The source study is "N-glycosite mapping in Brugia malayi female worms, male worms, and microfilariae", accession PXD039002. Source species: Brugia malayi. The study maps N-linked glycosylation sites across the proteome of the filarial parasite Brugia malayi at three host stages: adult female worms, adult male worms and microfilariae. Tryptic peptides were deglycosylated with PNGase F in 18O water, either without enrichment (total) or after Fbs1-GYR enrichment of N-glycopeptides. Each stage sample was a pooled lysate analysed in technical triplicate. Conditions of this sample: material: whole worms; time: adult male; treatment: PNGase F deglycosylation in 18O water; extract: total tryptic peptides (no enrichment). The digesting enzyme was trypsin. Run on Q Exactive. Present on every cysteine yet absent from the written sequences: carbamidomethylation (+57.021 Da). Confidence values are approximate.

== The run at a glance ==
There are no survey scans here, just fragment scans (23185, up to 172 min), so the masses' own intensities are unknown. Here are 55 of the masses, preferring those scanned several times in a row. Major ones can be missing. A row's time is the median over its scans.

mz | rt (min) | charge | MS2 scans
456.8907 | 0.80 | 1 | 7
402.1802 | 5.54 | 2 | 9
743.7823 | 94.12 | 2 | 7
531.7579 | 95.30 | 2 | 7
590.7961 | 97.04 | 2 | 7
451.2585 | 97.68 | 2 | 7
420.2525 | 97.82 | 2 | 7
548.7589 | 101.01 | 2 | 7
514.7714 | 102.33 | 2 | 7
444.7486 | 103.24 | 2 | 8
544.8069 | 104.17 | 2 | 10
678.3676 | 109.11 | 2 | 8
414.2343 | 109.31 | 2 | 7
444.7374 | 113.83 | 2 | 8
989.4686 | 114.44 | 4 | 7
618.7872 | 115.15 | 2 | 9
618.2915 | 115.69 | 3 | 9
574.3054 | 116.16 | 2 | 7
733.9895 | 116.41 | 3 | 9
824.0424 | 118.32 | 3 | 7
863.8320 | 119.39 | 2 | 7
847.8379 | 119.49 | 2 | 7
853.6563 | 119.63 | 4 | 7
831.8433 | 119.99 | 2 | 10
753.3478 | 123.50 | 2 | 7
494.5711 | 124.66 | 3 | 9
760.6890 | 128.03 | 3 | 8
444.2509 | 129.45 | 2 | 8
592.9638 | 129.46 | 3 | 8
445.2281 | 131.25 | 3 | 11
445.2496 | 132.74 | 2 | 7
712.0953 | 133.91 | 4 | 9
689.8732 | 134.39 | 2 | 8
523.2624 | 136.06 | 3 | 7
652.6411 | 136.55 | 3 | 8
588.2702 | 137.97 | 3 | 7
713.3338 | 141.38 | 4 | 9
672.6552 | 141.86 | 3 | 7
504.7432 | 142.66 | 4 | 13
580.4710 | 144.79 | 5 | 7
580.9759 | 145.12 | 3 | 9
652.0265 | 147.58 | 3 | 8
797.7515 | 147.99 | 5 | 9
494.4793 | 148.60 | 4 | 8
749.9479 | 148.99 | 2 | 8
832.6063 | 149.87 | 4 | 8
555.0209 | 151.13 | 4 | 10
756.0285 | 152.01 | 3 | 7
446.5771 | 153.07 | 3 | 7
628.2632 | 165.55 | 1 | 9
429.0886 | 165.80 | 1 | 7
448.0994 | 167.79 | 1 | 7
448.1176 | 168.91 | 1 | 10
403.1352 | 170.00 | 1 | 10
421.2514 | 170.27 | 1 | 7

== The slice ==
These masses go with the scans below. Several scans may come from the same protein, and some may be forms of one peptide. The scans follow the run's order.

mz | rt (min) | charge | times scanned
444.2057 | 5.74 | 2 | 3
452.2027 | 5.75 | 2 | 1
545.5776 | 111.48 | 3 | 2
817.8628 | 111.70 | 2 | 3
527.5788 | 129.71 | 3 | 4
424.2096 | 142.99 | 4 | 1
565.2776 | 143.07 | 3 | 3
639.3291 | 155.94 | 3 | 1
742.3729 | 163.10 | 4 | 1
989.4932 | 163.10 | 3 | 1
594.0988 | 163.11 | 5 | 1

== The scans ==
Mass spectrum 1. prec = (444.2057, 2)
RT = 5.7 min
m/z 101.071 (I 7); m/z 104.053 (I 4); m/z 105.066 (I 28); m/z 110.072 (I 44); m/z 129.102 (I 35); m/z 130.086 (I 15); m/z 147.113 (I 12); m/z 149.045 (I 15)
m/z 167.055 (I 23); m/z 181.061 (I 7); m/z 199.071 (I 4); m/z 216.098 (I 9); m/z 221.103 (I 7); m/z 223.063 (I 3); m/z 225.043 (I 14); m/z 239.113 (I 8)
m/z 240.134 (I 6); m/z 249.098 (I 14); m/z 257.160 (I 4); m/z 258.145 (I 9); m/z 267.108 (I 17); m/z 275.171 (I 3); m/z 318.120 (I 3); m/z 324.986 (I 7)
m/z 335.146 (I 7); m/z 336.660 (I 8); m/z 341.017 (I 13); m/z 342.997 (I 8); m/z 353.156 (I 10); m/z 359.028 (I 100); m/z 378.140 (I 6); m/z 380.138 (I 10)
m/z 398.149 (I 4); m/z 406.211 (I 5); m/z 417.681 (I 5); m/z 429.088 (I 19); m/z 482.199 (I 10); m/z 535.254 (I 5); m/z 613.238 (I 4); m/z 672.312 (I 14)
Assignment: SQHEMQK (0.99)
From: Myosin heavy chain B (MHC B), putative (Bm3307, A0A4E9FJB5)
Assignments:
m/z 101.071 (I 7) "immonium Q"; m/z 104.053 (I 4) "immonium M"; m/z 105.066 (I 28) "?"; m/z 110.072 (I 44) "immonium H"; m/z 129.102 (I 35) "y1-18"; m/z 130.086 (I 15) "y1-17"; m/z 147.113 (I 12) "y1"; m/z 149.045 (I 15) "?"
m/z 167.055 (I 23) "?"; m/z 181.061 (I 7) "?"; m/z 199.071 (I 4) "b2-17"; m/z 216.098 (I 9) "b2"; m/z 221.103 (I 7) "?"; m/z 223.063 (I 3) "?"; m/z 225.043 (I 14) "?"; m/z 239.113 (I 8) "?"
m/z 240.134 (I 6) "?"; m/z 249.098 (I 14) "?"; m/z 257.160 (I 4) "y2-18"; m/z 258.145 (I 9) "y2-17"; m/z 267.108 (I 17) "?"; m/z 275.171 (I 3) "y2"; m/z 318.120 (I 3) "?"; m/z 324.986 (I 7) "?"
m/z 335.146 (I 7) "b3-18"; m/z 336.660 (I 8) "y5^2+"; m/z 341.017 (I 13) "?"; m/z 342.997 (I 8) "?"; m/z 353.156 (I 10) "b3"; m/z 359.028 (I 100) "?"; m/z 378.140 (I 6) "?"; m/z 380.138 (I 10) "HEM-18 internal"
m/z 398.149 (I 4) "HEM internal"; m/z 406.211 (I 5) "y3"; m/z 417.681 (I 5) "?"; m/z 429.088 (I 19) "?"; m/z 482.199 (I 10) "b4"; m/z 535.254 (I 5) "y4"; m/z 613.238 (I 4) "b5"; m/z 672.312 (I 14) "y5"

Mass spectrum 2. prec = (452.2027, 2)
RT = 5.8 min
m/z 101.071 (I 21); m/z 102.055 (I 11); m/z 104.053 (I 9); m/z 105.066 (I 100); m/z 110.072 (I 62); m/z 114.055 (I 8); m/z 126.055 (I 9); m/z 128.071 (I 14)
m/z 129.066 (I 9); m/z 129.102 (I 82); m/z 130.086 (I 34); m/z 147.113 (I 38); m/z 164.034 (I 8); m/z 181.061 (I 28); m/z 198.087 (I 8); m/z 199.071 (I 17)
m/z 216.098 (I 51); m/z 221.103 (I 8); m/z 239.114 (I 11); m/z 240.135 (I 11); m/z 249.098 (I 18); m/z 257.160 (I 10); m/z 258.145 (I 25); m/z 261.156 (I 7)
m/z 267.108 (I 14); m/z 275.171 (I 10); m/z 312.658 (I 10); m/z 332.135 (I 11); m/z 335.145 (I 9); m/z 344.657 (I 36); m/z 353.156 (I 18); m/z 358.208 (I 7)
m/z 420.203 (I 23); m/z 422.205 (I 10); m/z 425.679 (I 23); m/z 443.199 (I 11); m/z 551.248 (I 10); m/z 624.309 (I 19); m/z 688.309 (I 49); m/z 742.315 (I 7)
Against scan 1, this peptide measures about 15.99 Da heavier. Recurring here: that scan's b2, b3, y1 and y2. Moved by the same mass, divided by the ion's charge: that scan's y3 to 422.205, y4 to 551.248, y5 to 688.309, y5^2+ to 344.657.
Assignment: SQHEM(+15.99)QK (0.99)
From: Myosin heavy chain B (MHC B), putative (Bm3307, A0A4E9FJB5)
Assignments:
m/z 101.071 (I 21) "immonium Q"; m/z 102.055 (I 11) "immonium E"; m/z 104.053 (I 9) "immonium M"; m/z 105.066 (I 100) "?"; m/z 110.072 (I 62) "immonium H"; m/z 114.055 (I 8) "?"; m/z 126.055 (I 9) "?"; m/z 128.071 (I 14) "?"
m/z 129.066 (I 9) "?"; m/z 129.102 (I 82) "y1-18"; m/z 130.086 (I 34) "y1-17"; m/z 147.113 (I 38) "y1"; m/z 164.034 (I 8) "?"; m/z 181.061 (I 28) "?"; m/z 198.087 (I 8) "b2-18"; m/z 199.071 (I 17) "b2-17"
m/z 216.098 (I 51) "b2"; m/z 221.103 (I 8) "?"; m/z 239.114 (I 11) "HE-28 internal"; m/z 240.135 (I 11) "?"; m/z 249.098 (I 18) "HE-18 internal"; m/z 257.160 (I 10) "y2-18"; m/z 258.145 (I 25) "y2-17"; m/z 261.156 (I 7) "?"
m/z 267.108 (I 14) "HE internal"; m/z 275.171 (I 10) "y2"; m/z 312.658 (I 10) "y5-64^2+"; m/z 332.135 (I 11) "?"; m/z 335.145 (I 9) "b3-18"; m/z 344.657 (I 36) "y5^2+"; m/z 353.156 (I 18) "b3"; m/z 358.208 (I 7) "y3-64"
m/z 420.203 (I 23) "precursor-64^2+"; m/z 422.205 (I 10) "y3"; m/z 425.679 (I 23) "?"; m/z 443.199 (I 11) "precursor-18^2+"; m/z 551.248 (I 10) "y4"; m/z 624.309 (I 19) "y5-64"; m/z 688.309 (I 49) "y5"; m/z 742.315 (I 7) "?"

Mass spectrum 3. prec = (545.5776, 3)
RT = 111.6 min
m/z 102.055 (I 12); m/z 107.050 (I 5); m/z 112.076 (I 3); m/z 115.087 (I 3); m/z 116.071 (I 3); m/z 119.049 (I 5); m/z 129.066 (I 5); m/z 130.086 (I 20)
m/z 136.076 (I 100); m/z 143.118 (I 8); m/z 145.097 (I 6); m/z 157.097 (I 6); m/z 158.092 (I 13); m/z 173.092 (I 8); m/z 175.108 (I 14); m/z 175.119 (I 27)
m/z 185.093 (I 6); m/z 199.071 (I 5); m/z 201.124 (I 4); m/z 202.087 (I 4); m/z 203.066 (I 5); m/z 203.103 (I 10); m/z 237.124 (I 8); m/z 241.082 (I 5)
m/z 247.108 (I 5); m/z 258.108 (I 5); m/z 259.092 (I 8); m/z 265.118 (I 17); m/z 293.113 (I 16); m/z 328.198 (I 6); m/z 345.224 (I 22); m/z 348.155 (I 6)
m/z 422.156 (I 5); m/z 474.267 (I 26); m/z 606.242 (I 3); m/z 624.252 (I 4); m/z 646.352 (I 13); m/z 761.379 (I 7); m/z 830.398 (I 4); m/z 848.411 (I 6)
Assignment: TTYEEYSDTAEGLR (0.99)
From: Myosin heavy chain B (MHC B), putative (Bm3307, A0A4E9FJB5)
Assignments:
m/z 102.055 (I 12) "immonium E"; m/z 107.050 (I 5) "?"; m/z 112.076 (I 3) "?"; m/z 115.087 (I 3) "?"; m/z 116.071 (I 3) "?"; m/z 119.049 (I 5) "?"; m/z 129.066 (I 5) "?"; m/z 130.086 (I 20) "?"
m/z 136.076 (I 100) "immonium Y"; m/z 143.118 (I 8) "?"; m/z 145.097 (I 6) "TA-28 internal"; m/z 157.097 (I 6) "?"; m/z 158.092 (I 13) "y1-17"; m/z 173.092 (I 8) "TA internal"; m/z 175.108 (I 14) "a2"; m/z 175.119 (I 27) "y1"
m/z 185.093 (I 6) "b2-18"; m/z 199.071 (I 5) "?"; m/z 201.124 (I 4) "?"; m/z 202.087 (I 4) "?"; m/z 203.066 (I 5) "SD internal"; m/z 203.103 (I 10) "b2"; m/z 237.124 (I 8) "TY-28 internal"; m/z 241.082 (I 5) "EE-18 internal"
m/z 247.108 (I 5) "TY-18 internal"; m/z 258.108 (I 5) "AEG internal"; m/z 259.092 (I 8) "EE internal"; m/z 265.118 (I 17) "TY internal"; m/z 293.113 (I 16) "YE internal"; m/z 328.198 (I 6) "y3-17"; m/z 345.224 (I 22) "y3"; m/z 348.155 (I 6) "b3-18"
m/z 422.156 (I 5) "YEE internal"; m/z 474.267 (I 26) "y4"; m/z 606.242 (I 3) "b5-18"; m/z 624.252 (I 4) "b5"; m/z 646.352 (I 13) "y6"; m/z 761.379 (I 7) "y7"; m/z 830.398 (I 4) "y8-18"; m/z 848.411 (I 6) "y8"

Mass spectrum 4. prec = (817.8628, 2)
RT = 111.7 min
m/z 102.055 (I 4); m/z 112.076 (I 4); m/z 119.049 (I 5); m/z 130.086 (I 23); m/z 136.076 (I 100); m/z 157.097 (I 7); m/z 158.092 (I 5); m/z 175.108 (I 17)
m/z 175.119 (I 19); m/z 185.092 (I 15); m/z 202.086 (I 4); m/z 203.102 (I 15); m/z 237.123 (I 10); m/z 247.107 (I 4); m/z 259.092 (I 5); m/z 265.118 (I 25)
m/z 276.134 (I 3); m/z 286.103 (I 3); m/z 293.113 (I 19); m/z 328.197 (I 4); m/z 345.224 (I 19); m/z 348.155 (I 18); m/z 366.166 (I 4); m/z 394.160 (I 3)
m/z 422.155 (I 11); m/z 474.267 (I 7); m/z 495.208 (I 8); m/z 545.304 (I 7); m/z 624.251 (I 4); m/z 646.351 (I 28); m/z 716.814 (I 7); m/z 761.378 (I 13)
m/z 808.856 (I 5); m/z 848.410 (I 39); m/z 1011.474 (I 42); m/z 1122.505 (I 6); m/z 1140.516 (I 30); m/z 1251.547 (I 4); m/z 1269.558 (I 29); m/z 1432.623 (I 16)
Same neutral mass as scan 3, in a different charge state and at about the same time. Shared peaks include that scan's b2, b5, y1, y3, y4, y6, y7 and y8.
Assignment: TTYEEYSDTAEGLR (0.99)
From: Myosin heavy chain B (MHC B), putative (Bm3307, A0A4E9FJB5)
Assignments:
m/z 102.055 (I 4) "immonium E"; m/z 112.076 (I 4) "?"; m/z 119.049 (I 5) "?"; m/z 130.086 (I 23) "?"; m/z 136.076 (I 100) "immonium Y"; m/z 157.097 (I 7) "?"; m/z 158.092 (I 5) "y1-17"; m/z 175.108 (I 17) "a2"
m/z 175.119 (I 19) "y1"; m/z 185.092 (I 15) "b2-18"; m/z 202.086 (I 4) "?"; m/z 203.102 (I 15) "b2"; m/z 237.123 (I 10) "TY-28 internal"; m/z 247.107 (I 4) "TY-18 internal"; m/z 259.092 (I 5) "EE internal"; m/z 265.118 (I 25) "TY internal"
m/z 276.134 (I 3) "?"; m/z 286.103 (I 3) "?"; m/z 293.113 (I 19) "YE internal"; m/z 328.197 (I 4) "y3-17"; m/z 345.224 (I 19) "y3"; m/z 348.155 (I 18) "b3-18"; m/z 366.166 (I 4) "b3"; m/z 394.160 (I 3) "TYE internal"
m/z 422.155 (I 11) "YEE internal"; m/z 474.267 (I 7) "y4"; m/z 495.208 (I 8) "b4"; m/z 545.304 (I 7) "y5"; m/z 624.251 (I 4) "b5"; m/z 646.351 (I 28) "y6"; m/z 716.814 (I 7) "y12^2+"; m/z 761.378 (I 13) "y7"
m/z 808.856 (I 5) "precursor-18^2+"; m/z 848.410 (I 39) "y8"; m/z 1011.474 (I 42) "y9"; m/z 1122.505 (I 6) "y10-18"; m/z 1140.516 (I 30) "y10"; m/z 1251.547 (I 4) "y11-18"; m/z 1269.558 (I 29) "y11"; m/z 1432.623 (I 16) "y12"

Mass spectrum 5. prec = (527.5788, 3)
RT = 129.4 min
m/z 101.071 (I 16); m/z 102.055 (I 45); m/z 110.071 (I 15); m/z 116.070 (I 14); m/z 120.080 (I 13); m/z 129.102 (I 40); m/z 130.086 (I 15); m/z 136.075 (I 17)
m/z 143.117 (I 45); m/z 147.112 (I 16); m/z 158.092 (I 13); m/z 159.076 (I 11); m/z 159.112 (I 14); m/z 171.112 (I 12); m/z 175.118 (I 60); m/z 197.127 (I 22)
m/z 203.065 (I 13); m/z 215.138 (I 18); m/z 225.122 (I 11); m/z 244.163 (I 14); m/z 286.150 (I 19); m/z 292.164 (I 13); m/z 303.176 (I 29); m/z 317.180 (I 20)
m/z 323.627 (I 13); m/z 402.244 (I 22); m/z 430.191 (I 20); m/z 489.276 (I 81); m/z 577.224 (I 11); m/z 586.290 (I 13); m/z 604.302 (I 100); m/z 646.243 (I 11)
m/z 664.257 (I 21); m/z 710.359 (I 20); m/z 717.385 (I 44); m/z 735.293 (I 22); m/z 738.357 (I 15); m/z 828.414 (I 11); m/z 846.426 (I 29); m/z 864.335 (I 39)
Assignment: KADDM(+15.99)SAELDSVQR (0.99)
From: Myosin heavy chain B (MHC B), putative (Bm3307, A0A4E9FJB5)
Assignments:
m/z 101.071 (I 16) "immonium Q"; m/z 102.055 (I 45) "immonium E"; m/z 110.071 (I 15) "?"; m/z 116.070 (I 14) "?"; m/z 120.080 (I 13) "?"; m/z 129.102 (I 40) "?"; m/z 130.086 (I 15) "?"; m/z 136.075 (I 17) "?"
m/z 143.117 (I 45) "?"; m/z 147.112 (I 16) "?"; m/z 158.092 (I 13) "y1-17"; m/z 159.076 (I 11) "SA internal"; m/z 159.112 (I 14) "?"; m/z 171.112 (I 12) "?"; m/z 175.118 (I 60) "y1"; m/z 197.127 (I 22) "?"
m/z 203.065 (I 13) "DS internal"; m/z 215.138 (I 18) "?"; m/z 225.122 (I 11) "?"; m/z 244.163 (I 14) "?"; m/z 286.150 (I 19) "y2-17"; m/z 292.164 (I 13) "?"; m/z 303.176 (I 29) "y2"; m/z 317.180 (I 20) "?"
m/z 323.627 (I 13) "b6-18^2+"; m/z 402.244 (I 22) "y3"; m/z 430.191 (I 20) "b4"; m/z 489.276 (I 81) "y4"; m/z 577.224 (I 11) "b5"; m/z 586.290 (I 13) "y5-18"; m/z 604.302 (I 100) "y5"; m/z 646.243 (I 11) "b6-18"
m/z 664.257 (I 21) "b6"; m/z 710.359 (I 20) "?"; m/z 717.385 (I 44) "y6"; m/z 735.293 (I 22) "b7"; m/z 738.357 (I 15) "?"; m/z 828.414 (I 11) "y7-18"; m/z 846.426 (I 29) "y7"; m/z 864.335 (I 39) "b8"

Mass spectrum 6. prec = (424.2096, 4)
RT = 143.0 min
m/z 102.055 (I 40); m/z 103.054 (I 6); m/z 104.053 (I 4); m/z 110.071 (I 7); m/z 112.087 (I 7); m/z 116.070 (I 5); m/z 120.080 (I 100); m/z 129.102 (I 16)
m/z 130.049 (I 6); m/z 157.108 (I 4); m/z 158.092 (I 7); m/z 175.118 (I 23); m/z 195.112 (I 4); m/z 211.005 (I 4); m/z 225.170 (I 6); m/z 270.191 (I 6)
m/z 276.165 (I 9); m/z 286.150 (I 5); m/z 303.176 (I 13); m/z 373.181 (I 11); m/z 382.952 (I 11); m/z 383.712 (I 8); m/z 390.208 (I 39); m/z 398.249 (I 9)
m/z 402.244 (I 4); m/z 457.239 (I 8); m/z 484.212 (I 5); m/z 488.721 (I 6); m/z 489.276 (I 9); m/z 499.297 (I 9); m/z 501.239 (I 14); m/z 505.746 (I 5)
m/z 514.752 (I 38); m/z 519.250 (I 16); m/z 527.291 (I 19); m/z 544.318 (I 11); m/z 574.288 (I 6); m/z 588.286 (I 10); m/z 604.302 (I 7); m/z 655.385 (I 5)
Assignment: RIQEKEEDFENTR (0.99)
From: Myosin heavy chain B (MHC B), putative (Bm3307, A0A4E9FJB5)
Assignments:
m/z 102.055 (I 40) "immonium E"; m/z 103.054 (I 6) "?"; m/z 104.053 (I 4) "?"; m/z 110.071 (I 7) "?"; m/z 112.087 (I 7) "immonium R-17"; m/z 116.070 (I 5) "?"; m/z 120.080 (I 100) "immonium F"; m/z 129.102 (I 16) "?"
m/z 130.049 (I 6) "?"; m/z 157.108 (I 4) "y1-18"; m/z 158.092 (I 7) "y1-17"; m/z 175.118 (I 23) "y1"; m/z 195.112 (I 4) "?"; m/z 211.005 (I 4) "?"; m/z 225.170 (I 6) "?"; m/z 270.191 (I 6) "b2"
m/z 276.165 (I 9) "y2"; m/z 286.150 (I 5) "?"; m/z 303.176 (I 13) "?"; m/z 373.181 (I 11) "y3-17"; m/z 382.952 (I 11) "?"; m/z 383.712 (I 8) "b6-18^2+"; m/z 390.208 (I 39) "y3"; m/z 398.249 (I 9) "b3"
m/z 402.244 (I 4) "?"; m/z 457.239 (I 8) "b7^2+"; m/z 484.212 (I 5) "?"; m/z 488.721 (I 6) "?"; m/z 489.276 (I 9) "?"; m/z 499.297 (I 9) "a4"; m/z 501.239 (I 14) "y4-18"; m/z 505.746 (I 5) "b8-18^2+"
m/z 514.752 (I 38) "b8^2+"; m/z 519.250 (I 16) "y4"; m/z 527.291 (I 19) "b4"; m/z 544.318 (I 11) "?"; m/z 574.288 (I 6) "?"; m/z 588.286 (I 10) "b9^2+"; m/z 604.302 (I 7) "?"; m/z 655.385 (I 5) "b5"

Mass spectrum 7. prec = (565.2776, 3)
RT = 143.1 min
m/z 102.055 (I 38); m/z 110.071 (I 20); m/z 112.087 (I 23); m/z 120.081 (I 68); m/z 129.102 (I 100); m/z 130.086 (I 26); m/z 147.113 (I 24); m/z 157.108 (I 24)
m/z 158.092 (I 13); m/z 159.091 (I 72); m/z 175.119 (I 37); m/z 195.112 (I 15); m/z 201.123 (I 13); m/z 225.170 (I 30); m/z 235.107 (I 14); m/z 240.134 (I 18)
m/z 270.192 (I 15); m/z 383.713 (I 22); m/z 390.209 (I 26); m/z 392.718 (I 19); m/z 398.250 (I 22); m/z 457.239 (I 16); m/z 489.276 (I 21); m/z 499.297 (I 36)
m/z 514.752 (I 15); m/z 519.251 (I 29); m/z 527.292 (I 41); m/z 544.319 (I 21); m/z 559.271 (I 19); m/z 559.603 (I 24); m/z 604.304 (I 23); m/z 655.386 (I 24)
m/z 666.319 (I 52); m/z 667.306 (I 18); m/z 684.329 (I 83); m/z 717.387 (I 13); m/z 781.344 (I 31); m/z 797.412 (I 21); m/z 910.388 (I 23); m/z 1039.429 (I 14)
Same neutral mass as scan 6, at another charge and at about the same time. The peaks in common include scan 6's b3, b4, b5, b7^2+, b8^2+, y1, y3 and y4.
Assignment: RIQEKEEDFENTR (0.99)
From: Myosin heavy chain B (MHC B), putative (Bm3307, A0A4E9FJB5)
Assignments:
m/z 102.055 (I 38) "immonium E"; m/z 110.071 (I 20) "?"; m/z 112.087 (I 23) "immonium R-17"; m/z 120.081 (I 68) "immonium F"; m/z 129.102 (I 100) "?"; m/z 130.086 (I 26) "?"; m/z 147.113 (I 24) "?"; m/z 157.108 (I 24) "y1-18"
m/z 158.092 (I 13) "y1-17"; m/z 159.091 (I 72) "?"; m/z 175.119 (I 37) "y1"; m/z 195.112 (I 15) "?"; m/z 201.123 (I 13) "?"; m/z 225.170 (I 30) "?"; m/z 235.107 (I 14) "?"; m/z 240.134 (I 18) "?"
m/z 270.192 (I 15) "b2"; m/z 383.713 (I 22) "b6-18^2+"; m/z 390.209 (I 26) "y3"; m/z 392.718 (I 19) "b6^2+"; m/z 398.250 (I 22) "b3"; m/z 457.239 (I 16) "b7^2+"; m/z 489.276 (I 21) "?"; m/z 499.297 (I 36) "a4"
m/z 514.752 (I 15) "b8^2+"; m/z 519.251 (I 29) "y4"; m/z 527.292 (I 41) "b4"; m/z 544.319 (I 21) "?"; m/z 559.271 (I 19) "precursor-18^3+"; m/z 559.603 (I 24) "precursor-17^3+"; m/z 604.304 (I 23) "?"; m/z 655.386 (I 24) "b5"
m/z 666.319 (I 52) "y5"; m/z 667.306 (I 18) "?"; m/z 684.329 (I 83) "?"; m/z 717.387 (I 13) "?"; m/z 781.344 (I 31) "y6"; m/z 797.412 (I 21) "?"; m/z 910.388 (I 23) "y7"; m/z 1039.429 (I 14) "y8"

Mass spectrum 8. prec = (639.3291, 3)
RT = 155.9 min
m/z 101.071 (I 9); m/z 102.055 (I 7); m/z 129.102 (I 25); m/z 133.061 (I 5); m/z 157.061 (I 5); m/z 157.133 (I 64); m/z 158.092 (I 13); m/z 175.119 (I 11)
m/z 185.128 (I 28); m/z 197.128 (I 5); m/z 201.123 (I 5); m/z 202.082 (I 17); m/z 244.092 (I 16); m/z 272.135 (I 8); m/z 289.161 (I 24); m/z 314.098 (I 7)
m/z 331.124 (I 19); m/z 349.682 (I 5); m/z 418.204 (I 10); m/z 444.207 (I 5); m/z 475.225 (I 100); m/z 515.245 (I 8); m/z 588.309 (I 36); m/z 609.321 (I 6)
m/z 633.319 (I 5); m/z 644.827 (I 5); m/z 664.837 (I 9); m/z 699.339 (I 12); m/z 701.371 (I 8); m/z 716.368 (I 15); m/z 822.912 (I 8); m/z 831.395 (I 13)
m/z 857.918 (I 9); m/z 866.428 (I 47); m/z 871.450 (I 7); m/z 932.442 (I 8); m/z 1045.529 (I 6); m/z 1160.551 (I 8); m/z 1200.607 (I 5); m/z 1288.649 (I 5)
Assignment: ALSNEIKDLTDQLGEGGR (0.99)
From: Myosin heavy chain B (MHC B), putative (Bm3307, A0A4E9FJB5)
Assignments:
m/z 101.071 (I 9) "immonium Q"; m/z 102.055 (I 7) "immonium E"; m/z 129.102 (I 25) "?"; m/z 133.061 (I 5) "?"; m/z 157.061 (I 5) "?"; m/z 157.133 (I 64) "a2"; m/z 158.092 (I 13) "y1-17"; m/z 175.119 (I 11) "y1"
m/z 185.128 (I 28) "b2"; m/z 197.128 (I 5) "?"; m/z 201.123 (I 5) "LS internal"; m/z 202.082 (I 17) "SN internal"; m/z 244.092 (I 16) "NE internal"; m/z 272.135 (I 8) "y3-17"; m/z 289.161 (I 24) "y3"; m/z 314.098 (I 7) "?"
m/z 331.124 (I 19) "SNE internal"; m/z 349.682 (I 5) "y7-18^2+"; m/z 418.204 (I 10) "y4"; m/z 444.207 (I 5) "LSNE internal"; m/z 475.225 (I 100) "y5"; m/z 515.245 (I 8) "b5"; m/z 588.309 (I 36) "y6"; m/z 609.321 (I 6) "?"
m/z 633.319 (I 5) "precursor-18^3+"; m/z 644.827 (I 5) "y12^2+"; m/z 664.837 (I 9) "b12^2+"; m/z 699.339 (I 12) "y7-17"; m/z 701.371 (I 8) "y13^2+"; m/z 716.368 (I 15) "y7"; m/z 822.912 (I 8) "y15^2+"; m/z 831.395 (I 13) "y8"
m/z 857.918 (I 9) "y16-17^2+"; m/z 866.428 (I 47) "y16^2+"; m/z 871.450 (I 7) "b8"; m/z 932.442 (I 8) "y9"; m/z 1045.529 (I 6) "y10"; m/z 1160.551 (I 8) "y11"; m/z 1200.607 (I 5) "b11"; m/z 1288.649 (I 5) "y12"

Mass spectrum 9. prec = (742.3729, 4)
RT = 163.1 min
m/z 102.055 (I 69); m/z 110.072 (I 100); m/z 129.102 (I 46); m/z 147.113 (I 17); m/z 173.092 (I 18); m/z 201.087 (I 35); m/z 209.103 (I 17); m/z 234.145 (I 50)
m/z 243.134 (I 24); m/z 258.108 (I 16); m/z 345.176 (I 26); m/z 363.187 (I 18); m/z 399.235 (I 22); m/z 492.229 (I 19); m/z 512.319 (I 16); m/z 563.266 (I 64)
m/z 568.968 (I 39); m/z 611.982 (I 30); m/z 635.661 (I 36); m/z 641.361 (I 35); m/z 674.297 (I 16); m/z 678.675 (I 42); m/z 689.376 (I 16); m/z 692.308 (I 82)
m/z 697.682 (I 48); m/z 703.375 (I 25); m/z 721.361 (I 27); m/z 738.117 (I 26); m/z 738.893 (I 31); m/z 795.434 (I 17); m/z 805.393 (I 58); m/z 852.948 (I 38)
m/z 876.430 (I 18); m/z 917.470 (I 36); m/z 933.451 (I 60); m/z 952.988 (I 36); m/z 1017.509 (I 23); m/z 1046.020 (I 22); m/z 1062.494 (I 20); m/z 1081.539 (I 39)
Assignment: RLEIEKEELQHALDEAEGALEAEESK (0.99)
From: Myosin heavy chain B (MHC B), putative (Bm3307, A0A4E9FJB5)
Assignments:
m/z 102.055 (I 69) "immonium E"; m/z 110.072 (I 100) "immonium H"; m/z 129.102 (I 46) "y1-18"; m/z 147.113 (I 17) "y1"; m/z 173.092 (I 18) "y3-18^2+"; m/z 201.087 (I 35) "EA internal"; m/z 209.103 (I 17) "HA internal"; m/z 234.145 (I 50) "y2"
m/z 243.134 (I 24) "LE internal"; m/z 258.108 (I 16) "AEG internal"; m/z 345.176 (I 26) "y3-18"; m/z 363.187 (I 18) "y3"; m/z 399.235 (I 22) "b3"; m/z 492.229 (I 19) "y4"; m/z 512.319 (I 16) "b4"; m/z 563.266 (I 64) "y5"
m/z 568.968 (I 39) "b14^3+"; m/z 611.982 (I 30) "b15^3+"; m/z 635.661 (I 36) "b16^3+"; m/z 641.361 (I 35) "b5"; m/z 674.297 (I 16) "y6-18"; m/z 678.675 (I 42) "b17^3+"; m/z 689.376 (I 16) "?"; m/z 692.308 (I 82) "y6"
m/z 697.682 (I 48) "b18^3+"; m/z 703.375 (I 25) "b11^2+"; m/z 721.361 (I 27) "b19^3+"; m/z 738.117 (I 26) "precursor-17^4+"; m/z 738.893 (I 31) "b12^2+"; m/z 795.434 (I 17) "b13^2+"; m/z 805.393 (I 58) "y7"; m/z 852.948 (I 38) "b14^2+"
m/z 876.430 (I 18) "y8"; m/z 917.470 (I 36) "b15^2+"; m/z 933.451 (I 60) "y9"; m/z 952.988 (I 36) "b16^2+"; m/z 1017.509 (I 23) "b17^2+"; m/z 1046.020 (I 22) "b18^2+"; m/z 1062.494 (I 20) "y10"; m/z 1081.539 (I 39) "b19^2+"

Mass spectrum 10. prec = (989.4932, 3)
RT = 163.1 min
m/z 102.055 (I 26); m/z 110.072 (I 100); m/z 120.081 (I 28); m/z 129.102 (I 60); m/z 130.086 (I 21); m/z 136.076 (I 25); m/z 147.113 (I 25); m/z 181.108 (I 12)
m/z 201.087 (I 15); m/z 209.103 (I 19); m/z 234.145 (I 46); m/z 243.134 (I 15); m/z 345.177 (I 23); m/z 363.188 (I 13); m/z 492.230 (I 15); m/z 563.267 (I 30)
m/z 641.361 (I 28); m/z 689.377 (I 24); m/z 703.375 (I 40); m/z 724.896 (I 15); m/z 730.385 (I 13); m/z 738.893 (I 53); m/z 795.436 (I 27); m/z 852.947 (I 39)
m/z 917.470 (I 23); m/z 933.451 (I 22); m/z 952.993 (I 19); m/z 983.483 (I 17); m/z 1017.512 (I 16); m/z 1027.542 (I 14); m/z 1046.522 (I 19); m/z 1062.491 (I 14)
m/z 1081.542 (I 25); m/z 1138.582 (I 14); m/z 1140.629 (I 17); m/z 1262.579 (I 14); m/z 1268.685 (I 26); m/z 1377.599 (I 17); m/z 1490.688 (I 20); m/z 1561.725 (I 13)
Same neutral mass as scan 9, in a different charge state and at about the same time. Recurring here: that scan's b19^2+, y1, y2, y3, y4, y5, y9 and y10.
Assignment: RLEIEKEELQHALDEAEGALEAEESK (0.99)
From: Myosin heavy chain B (MHC B), putative (Bm3307, A0A4E9FJB5)
Assignments:
m/z 102.055 (I 26) "immonium E"; m/z 110.072 (I 100) "immonium H"; m/z 120.081 (I 28) "?"; m/z 129.102 (I 60) "y1-18"; m/z 130.086 (I 21) "y1-17"; m/z 136.076 (I 25) "?"; m/z 147.113 (I 25) "y1"; m/z 181.108 (I 12) "HA-28 internal"
m/z 201.087 (I 15) "EA internal"; m/z 209.103 (I 19) "HA internal"; m/z 234.145 (I 46) "y2"; m/z 243.134 (I 15) "LE internal"; m/z 345.177 (I 23) "y3-18"; m/z 363.188 (I 13) "y3"; m/z 492.230 (I 15) "y4"; m/z 563.267 (I 30) "y5"
m/z 641.361 (I 28) "b5"; m/z 689.377 (I 24) "?"; m/z 703.375 (I 40) "b11^2+"; m/z 724.896 (I 15) "?"; m/z 730.385 (I 13) "b12-17^2+"; m/z 738.893 (I 53) "b12^2+"; m/z 795.436 (I 27) "b13^2+"; m/z 852.947 (I 39) "b14^2+"
m/z 917.470 (I 23) "b15^2+"; m/z 933.451 (I 22) "y9"; m/z 952.993 (I 19) "b16^2+"; m/z 983.483 (I 17) "precursor-18^3+"; m/z 1017.512 (I 16) "b17^2+"; m/z 1027.542 (I 14) "b8"; m/z 1046.522 (I 19) "?"; m/z 1062.491 (I 14) "y10"
m/z 1081.542 (I 25) "b19^2+"; m/z 1138.582 (I 14) "?"; m/z 1140.629 (I 17) "b9"; m/z 1262.579 (I 14) "y12"; m/z 1268.685 (I 26) "b10"; m/z 1377.599 (I 17) "y13"; m/z 1490.688 (I 20) "y14"; m/z 1561.725 (I 13) "y15"

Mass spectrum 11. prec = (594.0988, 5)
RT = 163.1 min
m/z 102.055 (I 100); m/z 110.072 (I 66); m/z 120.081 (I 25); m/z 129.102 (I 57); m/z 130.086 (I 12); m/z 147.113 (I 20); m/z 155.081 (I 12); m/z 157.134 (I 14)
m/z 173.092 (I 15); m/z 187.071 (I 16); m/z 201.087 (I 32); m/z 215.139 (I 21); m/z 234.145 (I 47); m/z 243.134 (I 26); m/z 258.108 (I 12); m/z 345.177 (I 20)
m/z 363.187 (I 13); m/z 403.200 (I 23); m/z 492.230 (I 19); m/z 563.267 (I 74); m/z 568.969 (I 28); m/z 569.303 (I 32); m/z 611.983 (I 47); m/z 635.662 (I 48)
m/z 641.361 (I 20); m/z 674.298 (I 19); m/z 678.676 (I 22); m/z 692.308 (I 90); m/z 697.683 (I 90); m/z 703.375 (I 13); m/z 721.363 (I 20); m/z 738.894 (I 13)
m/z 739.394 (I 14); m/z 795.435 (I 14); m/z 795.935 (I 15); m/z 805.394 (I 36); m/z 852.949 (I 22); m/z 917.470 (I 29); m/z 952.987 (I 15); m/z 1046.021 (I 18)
The same neutral mass as scan 10, in a different charge state and at about the same time. The peaks in common include that scan's b14^2+, b15^2+, b16^2+, y1, y2, y3, y4 and y5.
Assignment: RLEIEKEELQHALDEAEGALEAEESK (0.99)
From: Myosin heavy chain B (MHC B), putative (Bm3307, A0A4E9FJB5)
Assignments:
m/z 102.055 (I 100) "immonium E"; m/z 110.072 (I 66) "immonium H"; m/z 120.081 (I 25) "?"; m/z 129.102 (I 57) "y1-18"; m/z 130.086 (I 12) "y1-17"; m/z 147.113 (I 20) "y1"; m/z 155.081 (I 12) "?"; m/z 157.134 (I 14) "?"
m/z 173.092 (I 15) "y3-18^2+"; m/z 187.071 (I 16) "EG internal"; m/z 201.087 (I 32) "EA internal"; m/z 215.139 (I 21) "LE-28 internal"; m/z 234.145 (I 47) "y2"; m/z 243.134 (I 26) "LE internal"; m/z 258.108 (I 12) "AEG internal"; m/z 345.177 (I 20) "y3-18"
m/z 363.187 (I 13) "y3"; m/z 403.200 (I 23) "y7^2+"; m/z 492.230 (I 19) "y4"; m/z 563.267 (I 74) "y5"; m/z 568.969 (I 28) "b14^3+"; m/z 569.303 (I 32) "b14^3+ isotope"; m/z 611.983 (I 47) "b15^3+"; m/z 635.662 (I 48) "b16^3+"
m/z 641.361 (I 20) "b5"; m/z 674.298 (I 19) "y6-18"; m/z 678.676 (I 22) "b17^3+"; m/z 692.308 (I 90) "y6"; m/z 697.683 (I 90) "b18^3+"; m/z 703.375 (I 13) "b11^2+"; m/z 721.363 (I 20) "b19^3+"; m/z 738.894 (I 13) "b12^2+"
m/z 739.394 (I 14) "b12^2+ isotope"; m/z 795.435 (I 14) "b13^2+"; m/z 795.935 (I 15) "b13^2+ isotope"; m/z 805.394 (I 36) "y7"; m/z 852.949 (I 22) "b14^2+"; m/z 917.470 (I 29) "b15^2+"; m/z 952.987 (I 15) "b16^2+"; m/z 1046.021 (I 18) "b18^2+"

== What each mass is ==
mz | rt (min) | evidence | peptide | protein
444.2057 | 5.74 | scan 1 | SQHEMQK | Myosin heavy chain B (MHC B), putative (A0A4E9FJB5)
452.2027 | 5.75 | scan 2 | SQHEM(+15.99)QK | Myosin heavy chain B (MHC B), putative (A0A4E9FJB5)
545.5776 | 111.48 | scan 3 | TTYEEYSDTAEGLR | Myosin heavy chain B (MHC B), putative (A0A4E9FJB5)
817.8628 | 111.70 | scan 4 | TTYEEYSDTAEGLR | Myosin heavy chain B (MHC B), putative (A0A4E9FJB5)
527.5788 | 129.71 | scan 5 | KADDM(+15.99)SAELDSVQR | Myosin heavy chain B (MHC B), putative (A0A4E9FJB5)
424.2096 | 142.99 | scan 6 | RIQEKEEDFENTR | Myosin heavy chain B (MHC B), putative (A0A4E9FJB5)
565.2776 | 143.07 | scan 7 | RIQEKEEDFENTR | Myosin heavy chain B (MHC B), putative (A0A4E9FJB5)
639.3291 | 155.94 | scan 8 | ALSNEIKDLTDQLGEGGR | Myosin heavy chain B (MHC B), putative (A0A4E9FJB5)
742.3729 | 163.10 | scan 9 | RLEIEKEELQHALDEAEGALEAEESK | Myosin heavy chain B (MHC B), putative (A0A4E9FJB5)
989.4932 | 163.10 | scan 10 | RLEIEKEELQHALDEAEGALEAEESK | Myosin heavy chain B (MHC B), putative (A0A4E9FJB5)
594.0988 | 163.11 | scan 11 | RLEIEKEELQHALDEAEGALEAEESK | Myosin heavy chain B (MHC B), putative (A0A4E9FJB5)

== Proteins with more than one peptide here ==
- Scans 1, 2, 3, 4, 5, 6, 7, 8, 9, 10 and 11: 6 peptides of Myosin heavy chain B (MHC B), putative (Bm3307, A0A4E9FJB5). These scans cover residues 1473-1486, 1500-1513, 1518-1542, 1546-1571 and 1589-1601 of its 1970 residues.